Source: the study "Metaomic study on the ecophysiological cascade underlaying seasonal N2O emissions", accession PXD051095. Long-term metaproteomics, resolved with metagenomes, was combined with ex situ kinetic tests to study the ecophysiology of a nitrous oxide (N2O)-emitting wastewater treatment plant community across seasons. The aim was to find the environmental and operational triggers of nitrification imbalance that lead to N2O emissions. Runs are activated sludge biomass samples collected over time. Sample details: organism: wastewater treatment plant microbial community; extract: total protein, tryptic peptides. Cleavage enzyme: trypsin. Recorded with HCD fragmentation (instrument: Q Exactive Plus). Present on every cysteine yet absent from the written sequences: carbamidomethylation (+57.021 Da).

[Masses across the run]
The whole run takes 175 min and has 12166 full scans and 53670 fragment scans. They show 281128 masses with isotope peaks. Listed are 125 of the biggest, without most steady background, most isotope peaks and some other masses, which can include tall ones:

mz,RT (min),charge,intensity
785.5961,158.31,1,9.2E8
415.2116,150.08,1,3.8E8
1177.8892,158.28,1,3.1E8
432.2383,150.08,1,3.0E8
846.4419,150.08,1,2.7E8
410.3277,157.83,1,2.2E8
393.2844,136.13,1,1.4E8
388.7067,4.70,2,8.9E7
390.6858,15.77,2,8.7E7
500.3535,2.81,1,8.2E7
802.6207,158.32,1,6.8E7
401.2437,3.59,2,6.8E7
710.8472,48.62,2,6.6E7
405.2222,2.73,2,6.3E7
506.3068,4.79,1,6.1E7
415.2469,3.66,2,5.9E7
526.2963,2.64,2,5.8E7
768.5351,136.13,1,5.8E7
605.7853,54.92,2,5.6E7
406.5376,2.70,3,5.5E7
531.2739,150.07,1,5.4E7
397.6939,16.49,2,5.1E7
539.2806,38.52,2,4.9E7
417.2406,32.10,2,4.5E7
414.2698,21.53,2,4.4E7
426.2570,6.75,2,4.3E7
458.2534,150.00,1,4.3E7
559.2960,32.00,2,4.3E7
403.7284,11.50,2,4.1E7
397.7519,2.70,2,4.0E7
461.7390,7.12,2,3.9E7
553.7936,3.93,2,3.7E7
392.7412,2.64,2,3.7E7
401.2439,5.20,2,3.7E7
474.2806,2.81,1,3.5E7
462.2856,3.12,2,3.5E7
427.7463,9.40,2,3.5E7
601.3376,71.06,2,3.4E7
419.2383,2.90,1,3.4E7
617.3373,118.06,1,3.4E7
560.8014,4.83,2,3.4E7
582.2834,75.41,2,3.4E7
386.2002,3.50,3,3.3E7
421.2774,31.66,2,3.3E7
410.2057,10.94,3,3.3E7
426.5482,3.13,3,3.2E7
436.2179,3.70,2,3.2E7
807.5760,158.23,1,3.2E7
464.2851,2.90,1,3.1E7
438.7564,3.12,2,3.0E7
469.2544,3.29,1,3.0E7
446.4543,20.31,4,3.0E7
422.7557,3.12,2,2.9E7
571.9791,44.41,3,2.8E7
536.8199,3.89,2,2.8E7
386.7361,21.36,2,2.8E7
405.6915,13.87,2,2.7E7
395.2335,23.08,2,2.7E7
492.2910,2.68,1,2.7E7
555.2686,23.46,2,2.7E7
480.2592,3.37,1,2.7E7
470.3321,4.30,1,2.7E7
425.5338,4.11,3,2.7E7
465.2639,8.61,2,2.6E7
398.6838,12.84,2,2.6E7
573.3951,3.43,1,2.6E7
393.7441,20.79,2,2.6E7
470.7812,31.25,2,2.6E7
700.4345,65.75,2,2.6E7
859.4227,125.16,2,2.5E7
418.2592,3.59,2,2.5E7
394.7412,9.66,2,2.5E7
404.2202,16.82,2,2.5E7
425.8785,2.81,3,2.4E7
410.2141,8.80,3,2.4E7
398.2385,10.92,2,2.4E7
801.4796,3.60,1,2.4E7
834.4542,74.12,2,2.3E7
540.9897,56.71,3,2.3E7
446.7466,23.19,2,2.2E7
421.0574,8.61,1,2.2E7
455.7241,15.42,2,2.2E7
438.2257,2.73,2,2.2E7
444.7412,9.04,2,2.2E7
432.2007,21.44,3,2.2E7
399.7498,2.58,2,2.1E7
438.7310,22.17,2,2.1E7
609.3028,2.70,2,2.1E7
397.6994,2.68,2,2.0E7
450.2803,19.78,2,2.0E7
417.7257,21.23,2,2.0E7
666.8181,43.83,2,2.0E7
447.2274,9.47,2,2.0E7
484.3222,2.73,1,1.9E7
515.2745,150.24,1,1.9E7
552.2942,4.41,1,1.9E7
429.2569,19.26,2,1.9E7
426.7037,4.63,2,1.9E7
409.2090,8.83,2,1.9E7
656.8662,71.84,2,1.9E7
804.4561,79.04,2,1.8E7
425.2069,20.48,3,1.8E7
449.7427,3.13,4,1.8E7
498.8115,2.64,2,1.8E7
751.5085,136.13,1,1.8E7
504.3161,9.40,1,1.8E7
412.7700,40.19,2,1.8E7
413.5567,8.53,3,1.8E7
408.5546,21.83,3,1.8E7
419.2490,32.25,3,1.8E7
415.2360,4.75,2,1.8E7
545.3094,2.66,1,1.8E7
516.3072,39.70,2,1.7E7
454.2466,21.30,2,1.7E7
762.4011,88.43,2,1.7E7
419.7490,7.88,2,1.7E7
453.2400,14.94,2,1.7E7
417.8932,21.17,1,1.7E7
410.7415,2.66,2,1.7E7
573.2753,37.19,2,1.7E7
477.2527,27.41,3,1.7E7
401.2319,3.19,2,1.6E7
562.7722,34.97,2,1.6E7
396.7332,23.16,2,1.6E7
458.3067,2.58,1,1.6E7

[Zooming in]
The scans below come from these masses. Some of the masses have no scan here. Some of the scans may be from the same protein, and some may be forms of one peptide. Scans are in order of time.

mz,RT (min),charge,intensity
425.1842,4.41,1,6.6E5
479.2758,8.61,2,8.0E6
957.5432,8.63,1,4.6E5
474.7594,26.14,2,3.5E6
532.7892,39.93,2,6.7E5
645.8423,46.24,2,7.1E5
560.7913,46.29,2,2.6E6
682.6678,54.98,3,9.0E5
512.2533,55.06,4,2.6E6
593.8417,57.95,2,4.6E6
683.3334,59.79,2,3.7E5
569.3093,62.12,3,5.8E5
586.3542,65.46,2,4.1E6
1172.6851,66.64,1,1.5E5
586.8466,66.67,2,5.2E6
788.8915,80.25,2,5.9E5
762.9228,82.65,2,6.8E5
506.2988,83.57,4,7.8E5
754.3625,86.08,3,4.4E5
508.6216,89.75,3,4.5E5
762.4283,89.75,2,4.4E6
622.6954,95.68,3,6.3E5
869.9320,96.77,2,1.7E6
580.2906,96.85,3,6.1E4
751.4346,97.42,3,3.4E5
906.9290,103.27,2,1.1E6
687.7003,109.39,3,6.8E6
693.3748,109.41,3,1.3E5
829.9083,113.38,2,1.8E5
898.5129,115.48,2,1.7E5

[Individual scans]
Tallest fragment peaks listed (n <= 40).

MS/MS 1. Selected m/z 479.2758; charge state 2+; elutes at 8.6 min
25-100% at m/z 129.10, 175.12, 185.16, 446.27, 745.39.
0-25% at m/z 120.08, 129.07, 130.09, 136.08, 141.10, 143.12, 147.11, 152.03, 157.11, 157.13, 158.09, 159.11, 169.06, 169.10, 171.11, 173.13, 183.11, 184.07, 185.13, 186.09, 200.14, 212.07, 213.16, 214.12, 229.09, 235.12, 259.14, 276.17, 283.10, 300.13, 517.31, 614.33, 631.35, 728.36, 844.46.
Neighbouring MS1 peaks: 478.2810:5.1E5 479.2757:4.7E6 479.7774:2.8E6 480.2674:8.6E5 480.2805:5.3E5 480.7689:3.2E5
Fragment matches: 175.12: y1 +R; 276.17: y2 +T; 446.27: y4 +GI; 517.31: y5 +A; 631.35: y6 +N; 745.39: y7 +N; 844.46: y8 +V; 213.16: b2 +LV; 157.11: y1-H2O; 158.09: y1-NH3; 259.14: y2-NH3; 614.33: y6-NH3; 728.36: y7-NH3; 185.16: a2; 129.07: int. AG; 143.12: int. GI-CO; 171.11: int. GI; 186.09: int. NA; 214.12: int. VN; 229.09: int. NN; 300.13: int. NNA
Matches:
1. LVNNAGITR (confident, 99%)

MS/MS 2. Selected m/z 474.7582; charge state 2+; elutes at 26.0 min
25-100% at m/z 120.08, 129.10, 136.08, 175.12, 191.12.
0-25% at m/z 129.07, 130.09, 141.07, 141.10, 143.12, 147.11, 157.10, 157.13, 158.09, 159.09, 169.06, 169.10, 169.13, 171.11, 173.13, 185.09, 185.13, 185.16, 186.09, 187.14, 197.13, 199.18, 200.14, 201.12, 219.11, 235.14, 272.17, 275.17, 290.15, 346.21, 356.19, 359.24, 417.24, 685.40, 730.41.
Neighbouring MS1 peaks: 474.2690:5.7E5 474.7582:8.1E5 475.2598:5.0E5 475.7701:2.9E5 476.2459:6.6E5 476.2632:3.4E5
Fragment matches: 147.11: y1 +K; 275.17: y2 +Q; 730.41: y7; 219.11: b2 +FA; 290.15: b3 +A; 129.10: y1-H2O; 130.09: y1-NH3; 191.12: a2; 120.08: Imm-F
Matches:
1. FAAAAIEQK (possible, 50%)

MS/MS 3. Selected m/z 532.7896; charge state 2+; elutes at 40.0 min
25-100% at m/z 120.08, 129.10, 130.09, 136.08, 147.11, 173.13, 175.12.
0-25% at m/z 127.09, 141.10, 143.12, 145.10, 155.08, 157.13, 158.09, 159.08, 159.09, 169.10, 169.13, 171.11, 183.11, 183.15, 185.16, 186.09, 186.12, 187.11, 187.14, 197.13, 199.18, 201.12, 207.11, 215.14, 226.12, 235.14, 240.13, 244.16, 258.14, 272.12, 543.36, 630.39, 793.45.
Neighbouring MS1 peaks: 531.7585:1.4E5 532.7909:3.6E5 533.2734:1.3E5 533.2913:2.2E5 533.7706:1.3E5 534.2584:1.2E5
Fragment matches: 175.12: y1 +R; 543.36: y5; 630.39: y6 +S; 793.45: y7 +Y; 272.12: b3 +GDV; 158.09: y1-NH3; 240.13: int. SAV-H2O; 258.14: int. SAV; 136.08: Imm-Y
Matches:
1. GDVYSAVVVR (likely, 75%)

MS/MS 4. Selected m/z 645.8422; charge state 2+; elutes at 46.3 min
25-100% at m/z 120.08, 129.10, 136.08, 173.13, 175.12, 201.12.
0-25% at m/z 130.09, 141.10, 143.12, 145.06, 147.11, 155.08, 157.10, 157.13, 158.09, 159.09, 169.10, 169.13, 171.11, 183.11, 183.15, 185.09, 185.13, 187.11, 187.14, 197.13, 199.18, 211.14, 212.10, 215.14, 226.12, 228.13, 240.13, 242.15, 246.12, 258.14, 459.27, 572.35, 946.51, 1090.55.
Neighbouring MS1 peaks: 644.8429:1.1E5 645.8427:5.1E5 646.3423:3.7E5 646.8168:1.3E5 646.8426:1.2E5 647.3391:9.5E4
Fragment matches: 175.12: y1 +R; 459.27: y4 +NVA; 572.35: y5 +I; 946.51: y8 +PNY; 1090.55: y10 +GS; 201.12: b2 +SL; 258.14: b3 +G; 158.09: y1-NH3; 183.11: b2-H2O; 240.13: b3-H2O; 173.13: a2; 143.12: int. LG-CO; 145.06: int. GS; 157.10: int. SP-CO; 171.11: int. LG; 185.09: int. SP; 212.10: int. PN; 228.13: int. IN; 136.08: Imm-Y
Matches:
1. SLGSPNYINVAR (probable, 90%)

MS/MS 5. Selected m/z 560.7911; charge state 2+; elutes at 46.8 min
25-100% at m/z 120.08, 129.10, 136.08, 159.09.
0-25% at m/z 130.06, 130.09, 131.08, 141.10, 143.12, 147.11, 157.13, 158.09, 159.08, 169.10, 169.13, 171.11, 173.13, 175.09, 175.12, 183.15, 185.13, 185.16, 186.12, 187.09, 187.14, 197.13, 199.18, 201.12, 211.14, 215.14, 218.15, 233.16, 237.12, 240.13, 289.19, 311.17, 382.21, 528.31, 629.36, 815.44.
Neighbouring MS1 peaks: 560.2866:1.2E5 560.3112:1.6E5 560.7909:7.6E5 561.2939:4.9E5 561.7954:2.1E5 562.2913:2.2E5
Fragment matches: 147.11: y1 +K; 218.15: y2 +A; 289.19: y3 +A; 528.31: y6 +PAA; 629.36: y7 +T; 815.44: y8 +W; 159.08: b2 +TG; 129.10: y1-H2O; 130.09: y1-NH3; 201.12: y2-NH3; 131.08: a2; 141.10: int. PA-CO; 169.10: int. PA; 240.13: int. PAA; 311.17: int. PAAA; 382.21: int. PAAAA; 120.08: Imm-F; 159.09: Imm-W
Matches:
1. TGFWTPAAAAK (confident, 99%)

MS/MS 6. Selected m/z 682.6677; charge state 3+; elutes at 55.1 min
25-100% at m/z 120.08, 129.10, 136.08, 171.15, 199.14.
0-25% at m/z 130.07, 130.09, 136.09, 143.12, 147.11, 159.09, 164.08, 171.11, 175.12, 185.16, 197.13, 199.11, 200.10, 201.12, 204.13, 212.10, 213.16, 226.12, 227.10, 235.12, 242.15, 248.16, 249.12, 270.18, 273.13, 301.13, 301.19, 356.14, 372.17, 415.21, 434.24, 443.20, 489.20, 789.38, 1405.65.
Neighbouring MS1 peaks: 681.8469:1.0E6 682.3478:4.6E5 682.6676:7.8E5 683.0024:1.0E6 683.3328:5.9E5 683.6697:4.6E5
Fragment matches: 147.11: y1 +K; 248.16: y2 +T; 434.24: y3 +W; 789.38: y6 +PEE; 1405.65: y11; 199.14: b2 +VV; 270.18: b3 +A; 129.10: y1-H2O; 130.09: y1-NH3; 171.15: a2; 143.12: int. VA-CO; 171.11: int. VA; 199.11: int. PE-CO; 227.10: int. PE; 235.12: int. HP; 242.15: int. VAA; 273.13: int. YH-CO; 301.13: int. YH; 356.14: int. PEE; 372.17: int. AYH; 443.20: int. AAYH; 489.20: int. PEFD; 120.08: Imm-F; 136.08: Imm-Y; 159.09: Imm-W
Matches:
1. VVAAYHPEFDKPEEWTK (probable, 90%)

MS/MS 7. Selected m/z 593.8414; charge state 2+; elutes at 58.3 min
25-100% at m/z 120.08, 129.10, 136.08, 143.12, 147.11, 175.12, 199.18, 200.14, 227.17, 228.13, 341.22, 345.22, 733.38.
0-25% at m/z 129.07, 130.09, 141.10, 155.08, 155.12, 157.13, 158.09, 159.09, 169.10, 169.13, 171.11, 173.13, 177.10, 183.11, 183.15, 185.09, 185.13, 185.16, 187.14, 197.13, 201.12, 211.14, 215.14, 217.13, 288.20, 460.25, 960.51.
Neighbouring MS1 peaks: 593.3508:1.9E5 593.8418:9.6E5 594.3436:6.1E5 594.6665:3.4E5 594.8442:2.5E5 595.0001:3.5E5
Fragment matches: 175.12: y1 +R; 288.20: y2 +L; 345.22: y3 +G; 460.25: y4 +N(+0.98); 733.38: y7 +SSV; 960.51: y9 +NI; 227.17: b2 +II; 341.22: b3 +N; 158.09: y1-NH3; 199.18: a2
Matches:
1. IINISSVN(+0.98)GLR (confident, 99%)

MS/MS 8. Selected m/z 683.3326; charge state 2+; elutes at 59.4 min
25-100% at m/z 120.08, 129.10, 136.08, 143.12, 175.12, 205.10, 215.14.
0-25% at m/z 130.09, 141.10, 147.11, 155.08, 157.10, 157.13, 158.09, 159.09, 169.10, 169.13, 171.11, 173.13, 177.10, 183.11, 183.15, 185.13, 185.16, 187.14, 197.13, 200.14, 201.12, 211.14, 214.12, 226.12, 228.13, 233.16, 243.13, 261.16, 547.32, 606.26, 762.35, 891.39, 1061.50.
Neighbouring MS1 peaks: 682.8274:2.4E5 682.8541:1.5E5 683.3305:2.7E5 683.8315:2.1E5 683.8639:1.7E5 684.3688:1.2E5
Fragment matches: 175.12: y1 +R; 606.26: y5; 762.35: y7 +GV; 891.39: y8 +E; 205.10: b2 +FG; 1061.50: b11; 158.09: y1-NH3; 177.10: a2; 214.12: int. GVG; 228.13: int. GVA; 120.08: Imm-F
Matches:
1. FGVGLEGVAACER selected as M+1 (confident, 99%)

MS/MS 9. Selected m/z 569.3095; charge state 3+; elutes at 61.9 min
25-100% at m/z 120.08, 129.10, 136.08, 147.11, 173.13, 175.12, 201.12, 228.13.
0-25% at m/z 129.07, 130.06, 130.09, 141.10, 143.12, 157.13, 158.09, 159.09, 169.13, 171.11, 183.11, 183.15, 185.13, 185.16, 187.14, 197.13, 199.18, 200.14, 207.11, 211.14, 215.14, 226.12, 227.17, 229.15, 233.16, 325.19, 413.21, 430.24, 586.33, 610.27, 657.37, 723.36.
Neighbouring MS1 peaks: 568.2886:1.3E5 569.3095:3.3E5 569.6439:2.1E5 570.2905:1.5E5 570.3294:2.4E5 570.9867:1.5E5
Fragment matches: 175.12: y1 +R; 430.24: y4 +PSA; 586.33: y6 +GV; 657.37: y7 +A; 610.27: b7; 723.36: b8 +L; 158.09: y1-NH3; 413.21: y4-NH3; 207.11: y4-NH3²⁺
Matches:
1. AHGGMGVLLGGVAGVPSAR (probable, 90%)

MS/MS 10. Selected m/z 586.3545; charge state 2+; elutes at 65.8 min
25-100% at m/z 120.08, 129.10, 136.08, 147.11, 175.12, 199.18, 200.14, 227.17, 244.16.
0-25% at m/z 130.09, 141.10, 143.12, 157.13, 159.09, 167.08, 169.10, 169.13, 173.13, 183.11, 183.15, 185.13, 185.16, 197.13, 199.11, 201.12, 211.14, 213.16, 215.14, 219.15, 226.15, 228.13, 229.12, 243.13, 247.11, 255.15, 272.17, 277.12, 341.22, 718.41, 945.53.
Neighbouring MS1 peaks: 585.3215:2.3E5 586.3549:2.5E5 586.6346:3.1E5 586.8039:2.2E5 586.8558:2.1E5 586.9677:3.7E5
Fragment matches: 147.11: y1 +K; 718.41: y7; 945.53: y9 +NI; 227.17: b2 +II; 341.22: b3 +N; 129.10: y1-H2O; 130.09: y1-NH3; 199.18: a2
Matches:
1. IINISSLNGLK (probable, 90%)

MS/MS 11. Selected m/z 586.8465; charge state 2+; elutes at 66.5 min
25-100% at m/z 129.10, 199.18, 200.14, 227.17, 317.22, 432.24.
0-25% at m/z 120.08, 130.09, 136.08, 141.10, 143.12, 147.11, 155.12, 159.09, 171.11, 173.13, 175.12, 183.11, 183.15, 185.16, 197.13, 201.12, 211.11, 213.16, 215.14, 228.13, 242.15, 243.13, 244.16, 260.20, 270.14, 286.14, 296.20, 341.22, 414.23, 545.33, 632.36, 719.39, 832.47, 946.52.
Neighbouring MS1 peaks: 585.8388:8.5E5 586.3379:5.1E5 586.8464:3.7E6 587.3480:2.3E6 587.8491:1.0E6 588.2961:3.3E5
Relative to scan 10, the neutral mass is about 0.98 Da heavier. The peaks in common include scan 10's b2, b3 and y1. Moved by the same mass: that scan's y7 to 719.39, y9 to 946.52.
Fragment matches: 147.11: y1 +K; 260.20: y2 +L; 317.22: y3 +G; 432.24: y4 +N(+0.98); 545.33: y5 +L; 632.36: y6 +S; 719.39: y7 +S; 832.47: y8 +I; 946.52: y9 +N; 227.17: b2 +II; 341.22: b3 +N; 129.10: y1-H2O; 130.09: y1-NH3; 414.23: y4-H2O; 199.18: a2; 143.12: int. GL-CO; 171.11: int. GL; 173.13: int. IS-CO; 183.11: int. IS-H2O; 200.14: int. IN-CO; 201.12: int. IS; 228.13: int. IN; 286.14: int. LN(+0.98)G
Matches:
1. IINISSLN(+0.98)GLK (confident, 99%)

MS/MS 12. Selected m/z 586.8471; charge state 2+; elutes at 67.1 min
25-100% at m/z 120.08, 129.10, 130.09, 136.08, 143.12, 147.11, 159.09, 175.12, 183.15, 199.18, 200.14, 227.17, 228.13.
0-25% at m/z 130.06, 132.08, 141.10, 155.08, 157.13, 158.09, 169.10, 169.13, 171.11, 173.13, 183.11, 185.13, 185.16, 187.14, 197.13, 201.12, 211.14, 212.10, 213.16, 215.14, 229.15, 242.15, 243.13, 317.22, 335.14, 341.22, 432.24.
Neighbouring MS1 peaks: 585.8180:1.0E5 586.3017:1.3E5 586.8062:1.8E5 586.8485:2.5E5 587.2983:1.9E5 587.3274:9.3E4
Same precursor as scan 11. Shared peaks include scan 11's b2, b3, y1, y3 and y4.
Fragment matches: 147.11: y1 +K; 317.22: y3 +GL; 432.24: y4 +N(+0.98); 227.17: b2 +II; 341.22: b3 +N; 129.10: y1-H2O; 130.09: y1-NH3; 199.18: a2
Matches:
1. IINISSLN(+0.98)GLK (confident, 98%)

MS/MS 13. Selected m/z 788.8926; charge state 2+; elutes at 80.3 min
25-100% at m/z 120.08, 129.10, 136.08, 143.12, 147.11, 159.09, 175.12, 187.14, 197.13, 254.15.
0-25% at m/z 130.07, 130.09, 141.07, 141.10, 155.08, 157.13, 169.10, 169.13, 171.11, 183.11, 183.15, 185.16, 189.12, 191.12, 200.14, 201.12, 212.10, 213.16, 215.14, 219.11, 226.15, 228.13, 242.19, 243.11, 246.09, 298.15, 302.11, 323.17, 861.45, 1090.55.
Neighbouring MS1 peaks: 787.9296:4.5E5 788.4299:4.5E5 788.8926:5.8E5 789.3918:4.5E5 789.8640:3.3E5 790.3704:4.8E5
Fragment matches: 147.11: y1 +K; 861.45: y7; 1090.55: y10 +GTA; 129.10: y1-H2O; 130.09: y1-NH3; 200.14: y2-H2O; 201.12: y2-NH3
Matches:
1. GAMGGIGTAICQELAK (unlikely, 30%)
2. GAMGGLGTAICQELAK (unlikely, 30%)
The sequence fits with Ile and with Leu.

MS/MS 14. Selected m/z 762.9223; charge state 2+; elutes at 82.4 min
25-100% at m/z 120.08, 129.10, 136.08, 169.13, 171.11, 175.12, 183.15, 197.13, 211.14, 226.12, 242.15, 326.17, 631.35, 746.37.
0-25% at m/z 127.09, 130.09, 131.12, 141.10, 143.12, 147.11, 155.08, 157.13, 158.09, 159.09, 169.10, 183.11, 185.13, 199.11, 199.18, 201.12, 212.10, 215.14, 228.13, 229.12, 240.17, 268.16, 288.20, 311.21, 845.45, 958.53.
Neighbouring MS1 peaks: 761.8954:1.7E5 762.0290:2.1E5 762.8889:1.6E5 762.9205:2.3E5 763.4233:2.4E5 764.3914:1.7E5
Fragment matches: 175.12: y1 +R; 631.35: y6; 746.37: y7 +N(+0.98); 845.45: y8 +V; 958.53: y9 +L; 226.12: b3 +AGP; 158.09: y1-NH3
Matches:
1. AGPIDILVN(+0.98)NAGITR (probable, 85%)

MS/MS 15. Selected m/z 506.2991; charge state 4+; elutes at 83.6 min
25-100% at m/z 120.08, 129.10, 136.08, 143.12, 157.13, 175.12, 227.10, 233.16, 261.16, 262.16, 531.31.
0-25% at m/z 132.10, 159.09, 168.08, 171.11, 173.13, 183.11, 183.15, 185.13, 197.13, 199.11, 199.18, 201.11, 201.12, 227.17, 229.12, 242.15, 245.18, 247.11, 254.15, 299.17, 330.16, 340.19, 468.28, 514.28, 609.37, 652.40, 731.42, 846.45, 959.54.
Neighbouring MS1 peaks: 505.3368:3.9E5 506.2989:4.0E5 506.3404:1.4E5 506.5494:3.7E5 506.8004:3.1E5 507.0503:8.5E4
Fragment matches: 175.12: y1 +R; 531.31: y4 +PMK; 731.42: y6 +TV; 846.45: y7 +D; 185.13: b2 +AI; 652.40: b6; 514.28: y4-NH3; 197.13: b4-NH3²⁺; 261.16: b5-H2O²⁺; 157.13: a2; 299.17: int. LQG; 330.16: int. IDT; 340.19: int. PEI; 468.28: int. IKPE
Matches:
1. AIKPEILQGIIDTVPMKR (probable, 90%)

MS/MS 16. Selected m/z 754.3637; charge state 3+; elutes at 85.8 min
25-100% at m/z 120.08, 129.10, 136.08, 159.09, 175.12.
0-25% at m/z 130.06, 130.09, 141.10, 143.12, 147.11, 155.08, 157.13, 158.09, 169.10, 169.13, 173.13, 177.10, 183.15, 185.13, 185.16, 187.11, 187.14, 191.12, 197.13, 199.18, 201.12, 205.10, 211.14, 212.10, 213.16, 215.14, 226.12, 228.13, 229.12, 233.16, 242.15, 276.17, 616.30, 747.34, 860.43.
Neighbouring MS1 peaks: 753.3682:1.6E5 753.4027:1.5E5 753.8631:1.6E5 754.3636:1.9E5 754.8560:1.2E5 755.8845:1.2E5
Fragment matches: no ion series assigned
Matches: no confident match

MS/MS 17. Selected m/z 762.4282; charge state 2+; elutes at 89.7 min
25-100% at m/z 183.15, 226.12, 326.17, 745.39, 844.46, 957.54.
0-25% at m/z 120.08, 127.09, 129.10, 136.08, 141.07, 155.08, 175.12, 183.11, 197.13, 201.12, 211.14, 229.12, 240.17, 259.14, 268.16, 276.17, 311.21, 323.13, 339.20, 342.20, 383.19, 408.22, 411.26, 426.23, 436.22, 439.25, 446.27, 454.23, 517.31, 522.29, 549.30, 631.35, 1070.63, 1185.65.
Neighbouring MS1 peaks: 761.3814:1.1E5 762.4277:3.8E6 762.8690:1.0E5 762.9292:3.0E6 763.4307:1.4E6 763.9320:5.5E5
Compared with scan 14, the neutral mass is about 0.99 Da lighter. Recurring here: that scan's b3, y1 and y6. Moved by the same mass: that scan's y7 to 745.39, y8 to 844.46, y9 to 957.54.
Fragment matches: 175.12: y1 +R; 276.17: y2 +T; 446.27: y4 +GI; 517.31: y5 +A; 631.35: y6 +N; 745.39: y7 +N; 844.46: y8 +V; 957.54: y9 +L; 1070.63: y10 +I; 1185.65: y11 +D; 226.12: b3 +AGP; 339.20: b4 +I; 454.23: b5 +D; 259.14: y2-NH3; 436.22: b5-H2O; 549.30: b6-H2O; 311.21: a4; 426.23: a5; 127.09: int. GP-CO; 155.08: int. GP; 183.15: int. PI-CO; 201.12: int. ID-CO; 211.14: int. PI; 229.12: int. ID; 268.16: int. GPI; 326.17: int. PID; 342.20: int. IDI; 383.19: int. GPID; 439.25: int. PIDI
Matches:
1. AGPIDILVNNAGITR (confident, 99%)

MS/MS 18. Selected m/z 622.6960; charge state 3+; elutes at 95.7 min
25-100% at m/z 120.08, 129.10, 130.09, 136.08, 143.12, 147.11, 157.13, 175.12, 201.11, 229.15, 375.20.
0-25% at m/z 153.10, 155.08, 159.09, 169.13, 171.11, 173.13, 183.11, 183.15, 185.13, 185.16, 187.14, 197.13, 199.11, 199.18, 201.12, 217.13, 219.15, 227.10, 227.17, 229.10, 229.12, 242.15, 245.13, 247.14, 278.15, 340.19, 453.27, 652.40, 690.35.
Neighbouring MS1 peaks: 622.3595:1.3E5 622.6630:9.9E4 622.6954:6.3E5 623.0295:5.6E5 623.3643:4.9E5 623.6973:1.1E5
Relative to scan 15, this peptide measures about 156.10 Da lighter. The peaks in common include that scan's b2 and b6. Shifted by that mass: that scan's y4 to 375.20 (y3 here), y7 to 690.35 (y6 here).
Fragment matches: 147.11: y1 +K; 278.15: y2 +M; 375.20: y3 +P; 690.35: y6 +DTV; 185.13: b2 +AI; 652.40: b6; 129.10: y1-H2O; 130.09: y1-NH3; 197.13: b4-NH3²⁺; 157.13: a2; 340.19: int. PEI; 453.27: int. PEIL
Matches:
1. AIKPEILQGIIDTVPMK (probable, 90%)

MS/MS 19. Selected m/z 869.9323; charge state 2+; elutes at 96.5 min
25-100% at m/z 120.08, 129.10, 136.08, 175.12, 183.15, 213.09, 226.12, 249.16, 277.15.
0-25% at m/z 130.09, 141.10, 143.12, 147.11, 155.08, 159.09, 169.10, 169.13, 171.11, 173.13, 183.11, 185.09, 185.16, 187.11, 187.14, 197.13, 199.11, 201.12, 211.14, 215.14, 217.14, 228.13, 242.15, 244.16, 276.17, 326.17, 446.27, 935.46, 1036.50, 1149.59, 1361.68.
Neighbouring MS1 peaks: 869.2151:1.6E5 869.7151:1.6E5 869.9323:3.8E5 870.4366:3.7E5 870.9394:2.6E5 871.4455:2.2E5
Fragment matches: 175.12: y1 +R; 276.17: y2 +T; 446.27: y4 +GI; 935.46: y8; 1036.50: y9 +T; 1149.59: y10 +L; 1361.68: y12 +PD; 277.15: b2 +LY; 249.16: a2; 326.17: int. PDL; 136.08: Imm-Y
Matches:
1. LYTPDLTSCLEGITR (probable, 95%)

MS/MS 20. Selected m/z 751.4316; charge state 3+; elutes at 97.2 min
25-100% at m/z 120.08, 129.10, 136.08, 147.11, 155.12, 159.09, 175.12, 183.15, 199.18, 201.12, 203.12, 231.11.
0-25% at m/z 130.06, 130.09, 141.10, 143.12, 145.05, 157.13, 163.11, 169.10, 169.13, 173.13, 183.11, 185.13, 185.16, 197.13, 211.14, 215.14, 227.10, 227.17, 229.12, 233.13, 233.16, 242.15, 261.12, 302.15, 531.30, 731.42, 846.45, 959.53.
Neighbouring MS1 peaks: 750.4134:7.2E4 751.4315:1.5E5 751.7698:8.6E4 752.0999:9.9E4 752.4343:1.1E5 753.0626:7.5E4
Compared with scan 15, this peptide measures about 230.11 Da heavier. Shared peaks include that scan's y1, y4, y6 and y7.
Fragment matches: 175.12: y1 +R; 531.30: y4 +PMK; 731.42: y6 +TV; 846.45: y7 +D; 959.53: y8 +I; 231.11: b2 +VM; 302.15: b3 +A; 203.12: a2
Matches:
1. VMAIKPEILQGIIDTVPMKR (probable, 90%)

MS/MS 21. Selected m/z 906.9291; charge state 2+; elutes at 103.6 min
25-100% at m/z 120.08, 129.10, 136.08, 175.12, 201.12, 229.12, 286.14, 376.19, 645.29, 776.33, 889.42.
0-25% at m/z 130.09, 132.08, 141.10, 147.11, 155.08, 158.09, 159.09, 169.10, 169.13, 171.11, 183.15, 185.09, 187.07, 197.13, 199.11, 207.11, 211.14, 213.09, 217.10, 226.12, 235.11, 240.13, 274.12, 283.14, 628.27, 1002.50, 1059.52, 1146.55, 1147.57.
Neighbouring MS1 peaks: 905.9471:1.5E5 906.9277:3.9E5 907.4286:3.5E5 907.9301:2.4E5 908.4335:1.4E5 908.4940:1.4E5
Fragment matches: 175.12: y1 +R; 376.19: y3 +SN; 645.29: y6 +PGD; 1146.55: y11; 229.12: b2 +VE; 286.14: b3 +G; 158.09: y1-NH3; 628.27: y6-NH3; 201.12: a2; 155.08: int. PG; 171.11: int. GI; 187.07: int. EG; 207.11: int. FS-CO; 217.10: int. FS-H2O; 235.11: int. FS; 120.08: Imm-F
Matches:
1. VEGFSFAGILM(+15.99)PGDSNR (probable, 90%)

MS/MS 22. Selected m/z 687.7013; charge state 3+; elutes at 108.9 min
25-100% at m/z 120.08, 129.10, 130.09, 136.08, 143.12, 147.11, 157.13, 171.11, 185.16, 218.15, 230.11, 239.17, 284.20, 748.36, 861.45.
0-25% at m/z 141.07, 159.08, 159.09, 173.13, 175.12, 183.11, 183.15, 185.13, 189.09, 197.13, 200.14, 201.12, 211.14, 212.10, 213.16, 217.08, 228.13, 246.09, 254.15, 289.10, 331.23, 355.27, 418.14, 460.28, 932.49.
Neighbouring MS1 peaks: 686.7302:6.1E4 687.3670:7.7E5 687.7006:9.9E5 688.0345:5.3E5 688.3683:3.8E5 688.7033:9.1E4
Fragment matches: 147.11: y1 +K; 218.15: y2 +A; 331.23: y3 +L; 460.28: y4 +E; 748.36: y6 +CQ; 861.45: y7 +I; 932.49: y8 +A; 171.11: b2 +VA; 284.20: b3 +L; 129.10: y1-H2O; 130.09: y1-NH3; 200.14: y2-H2O; 201.12: y2-NH3; 143.12: a2; 141.07: int. TG-H2O; 157.13: int. AL-CO; 159.08: int. TG; 185.13: int. AL; 185.16: int. LV-CO; 212.10: int. TGA-H2O; 213.16: int. LV; 228.13: int. GGI; 230.11: int. TGA; 246.09: int. MGG; 289.10: int. CQ; 418.14: int. CQE
Matches:
1. VALVTGAMGGIGTAICQELAK selected as M+1 (possible, 45%)
2. VALVTGAMGGLGTAICQELAK selected as M+1 (possible, 45%)
The sequence fits with Ile and with Leu.

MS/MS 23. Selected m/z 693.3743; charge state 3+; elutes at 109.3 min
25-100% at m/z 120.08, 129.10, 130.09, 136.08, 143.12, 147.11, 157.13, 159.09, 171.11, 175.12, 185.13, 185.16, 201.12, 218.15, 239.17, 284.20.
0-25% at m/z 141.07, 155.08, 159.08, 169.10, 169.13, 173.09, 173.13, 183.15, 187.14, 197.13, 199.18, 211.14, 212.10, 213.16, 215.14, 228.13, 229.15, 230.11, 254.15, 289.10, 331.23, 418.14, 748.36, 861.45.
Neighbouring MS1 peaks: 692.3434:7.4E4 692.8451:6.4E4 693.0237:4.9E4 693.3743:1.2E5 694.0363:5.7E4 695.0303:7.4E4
Fragment matches: 147.11: y1 +K; 218.15: y2 +A; 331.23: y3 +L; 748.36: y6 +CQE; 861.45: y7 +I; 171.11: b2 +VA; 284.20: b3 +L; 129.10: y1-H2O; 130.09: y1-NH3; 201.12: y2-NH3; 143.12: a2; 212.10: int. TGA-H2O; 228.13: int. GGI; 230.11: int. TGA; 418.14: int. CQE
Matches:
1. VALVTGAM(+15.99)GGIGTAICQELAK selected as M+2 (possible, 40%)
2. VALVTGAM(+15.99)GGLGTAICQELAK selected as M+2 (possible, 40%)
The sequence fits with Ile and with Leu.

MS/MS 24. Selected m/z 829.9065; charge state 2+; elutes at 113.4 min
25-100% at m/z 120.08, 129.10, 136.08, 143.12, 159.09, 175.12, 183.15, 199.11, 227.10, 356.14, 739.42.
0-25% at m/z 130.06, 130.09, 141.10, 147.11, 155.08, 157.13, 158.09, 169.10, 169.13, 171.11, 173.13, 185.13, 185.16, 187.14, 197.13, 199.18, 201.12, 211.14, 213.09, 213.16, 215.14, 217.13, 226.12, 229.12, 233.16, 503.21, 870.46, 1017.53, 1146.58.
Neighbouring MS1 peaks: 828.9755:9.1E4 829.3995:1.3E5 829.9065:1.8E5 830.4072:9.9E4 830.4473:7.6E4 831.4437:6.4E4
Fragment matches: 175.12: y1 +R; 739.42: y6; 870.46: y7 +M; 1017.53: y8 +F; 1146.58: y9 +E; 171.11: b2 +GL; 158.09: y1-NH3; 143.12: a2; 356.14: int. PEE; 503.21: int. PEEF; 120.08: Imm-F; 159.09: Imm-W
Matches:
1. GLDPEEFMPPALWR selected as M+1 (probable, 90%)

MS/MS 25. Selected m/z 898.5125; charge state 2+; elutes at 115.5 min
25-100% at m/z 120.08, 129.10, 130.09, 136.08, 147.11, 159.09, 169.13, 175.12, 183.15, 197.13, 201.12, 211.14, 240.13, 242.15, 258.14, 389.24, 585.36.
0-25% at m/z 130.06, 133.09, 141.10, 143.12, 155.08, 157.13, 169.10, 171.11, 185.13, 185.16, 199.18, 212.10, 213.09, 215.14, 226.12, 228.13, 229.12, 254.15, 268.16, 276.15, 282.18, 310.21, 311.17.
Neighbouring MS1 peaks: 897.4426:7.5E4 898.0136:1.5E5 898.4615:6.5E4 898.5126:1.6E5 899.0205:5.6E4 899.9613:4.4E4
Fragment matches: 147.11: y1 +K; 276.15: y2 +E; 389.24: y3 +I; 585.36: y5 +PV; 258.14: b3 +ASV; 129.10: y1-H2O; 130.09: y1-NH3; 240.13: b3-H2O; 268.16: int. GIP; 310.21: int. IPV
Matches:
1. ASVLQLADELGIPVIEK selected as M+1 (possible, 60%)

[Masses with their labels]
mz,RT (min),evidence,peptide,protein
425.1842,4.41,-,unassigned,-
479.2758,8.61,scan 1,LVNNAGITR,3-oxoacyl-[acyl-carrier-protein] reductase FabG (A0A080LSW6)
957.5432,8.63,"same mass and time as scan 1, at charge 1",LVNNAGITR,3-oxoacyl-[acyl-carrier-protein] reductase FabG (A0A080LSW6)
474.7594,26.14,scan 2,FAAAAIEQK (only a guess),-
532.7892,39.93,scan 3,GDVYSAVVVR (uncertain),"rplN, if the peptide is right"
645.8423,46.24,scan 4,SLGSPNYINVAR,rpsE
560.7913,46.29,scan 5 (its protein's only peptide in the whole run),TGFWTPAAAAK,a variant or close relative of Outer membrane protein A (A0A5S4ELK1) (rests on one peptide)
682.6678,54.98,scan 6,VVAAYHPEFDKPEEWTK,3-oxoacyl-[acyl-carrier-protein] reductase FabG (A0A080LSW6)
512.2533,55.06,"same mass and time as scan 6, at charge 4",VVAAYHPEFDKPEEWTK,3-oxoacyl-[acyl-carrier-protein] reductase FabG (A0A080LSW6)
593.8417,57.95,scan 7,IINISSVN(+0.98)GLR,a variant or close relative of 3-oxoacyl-[acyl-carrier-protein] reductase FabG (A0A080LSW6)
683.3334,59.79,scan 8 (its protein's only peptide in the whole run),FGVGLEGVAACER selected as M+1,Acyl-CoA dehydrogenase (A0ABX1TVH6) (rests on one peptide)
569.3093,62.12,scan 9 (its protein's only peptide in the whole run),AHGGMGVLLGGVAGVPSAR,Alanine dehydrogenase (A0A5S4EP28) (rests on one peptide)
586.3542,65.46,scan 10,IINISSLNGLK,3-oxoacyl-[acyl-carrier-protein] reductase FabG (A0A080LSW6)
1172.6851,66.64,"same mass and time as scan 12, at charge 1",IINISSLN(+0.98)GLK,3-oxoacyl-[acyl-carrier-protein] reductase FabG (A0A080LSW6)
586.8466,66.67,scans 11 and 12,IINISSLN(+0.98)GLK,3-oxoacyl-[acyl-carrier-protein] reductase FabG (A0A080LSW6)
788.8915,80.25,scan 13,GAMGGIGTAICQELAK (only a guess),"3-oxoacyl-[acyl-carrier-protein] reductase FabG (A0A080LSW6), if the peptide is right"
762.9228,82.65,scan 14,AGPIDILVN(+0.98)NAGITR,3-oxoacyl-[acyl-carrier-protein] reductase FabG (A0A080LSW6)
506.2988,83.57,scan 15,AIKPEILQGIIDTVPMKR,3-oxoacyl-[acyl-carrier-protein] reductase FabG (A0A080LSW6)
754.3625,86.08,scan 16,unassigned,-
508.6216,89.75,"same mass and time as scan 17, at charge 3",AGPIDILVNNAGITR,3-oxoacyl-[acyl-carrier-protein] reductase FabG (A0A080LSW6)
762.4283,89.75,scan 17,AGPIDILVNNAGITR,3-oxoacyl-[acyl-carrier-protein] reductase FabG (A0A080LSW6)
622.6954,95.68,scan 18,AIKPEILQGIIDTVPMK,3-oxoacyl-[acyl-carrier-protein] reductase FabG (A0A080LSW6)
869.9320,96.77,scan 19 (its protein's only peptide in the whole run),LYTPDLTSCLEGITR,ilvE (rests on one peptide)
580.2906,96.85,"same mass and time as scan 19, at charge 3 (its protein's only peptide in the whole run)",LYTPDLTSCLEGITR,ilvE (rests on one peptide)
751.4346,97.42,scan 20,VMAIKPEILQGIIDTVPMKR,3-oxoacyl-[acyl-carrier-protein] reductase FabG (A0A080LSW6)
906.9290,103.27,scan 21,VEGFSFAGILM(+15.99)PGDSNR,Outer membrane protein (Porin) (A0A1H5RK72)
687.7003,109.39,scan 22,VALVTGAMGGIGTAICQELAK selected as M+1 (I or L uncertain),3-oxoacyl-[acyl-carrier-protein] reductase FabG (A0A080LSW6)
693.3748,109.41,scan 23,VALVTGAM(+15.99)GGIGTAICQELAK selected as M+2 (I or L uncertain),3-oxoacyl-[acyl-carrier-protein] reductase FabG (A0A080LSW6)
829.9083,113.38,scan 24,GLDPEEFMPPALWR selected as M+1,rpsE
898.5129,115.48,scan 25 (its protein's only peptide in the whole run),ASVLQLADELGIPVIEK selected as M+1 (uncertain),"ilvE, if the peptide is right (rests on one peptide)"

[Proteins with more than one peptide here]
- Scans 1, 6, 7, 10, 11, 12, 14, 15, 17, 18, 20, 22 and 23: 9 peptides of 3-oxoacyl-[acyl-carrier-protein] reductase FabG (fabG_5, A0A080LSW6, Candidatus Accumulibacter) or of its close relatives. Scan 13 may belong here too.
- Scans 4 and 24: 2 peptides of Small ribosomal subunit protein uS5 (rpsE, R4Z1I9, Candidatus Neomicrothrix). These scans cover residues 134-145 and 165-178 of its 195 residues.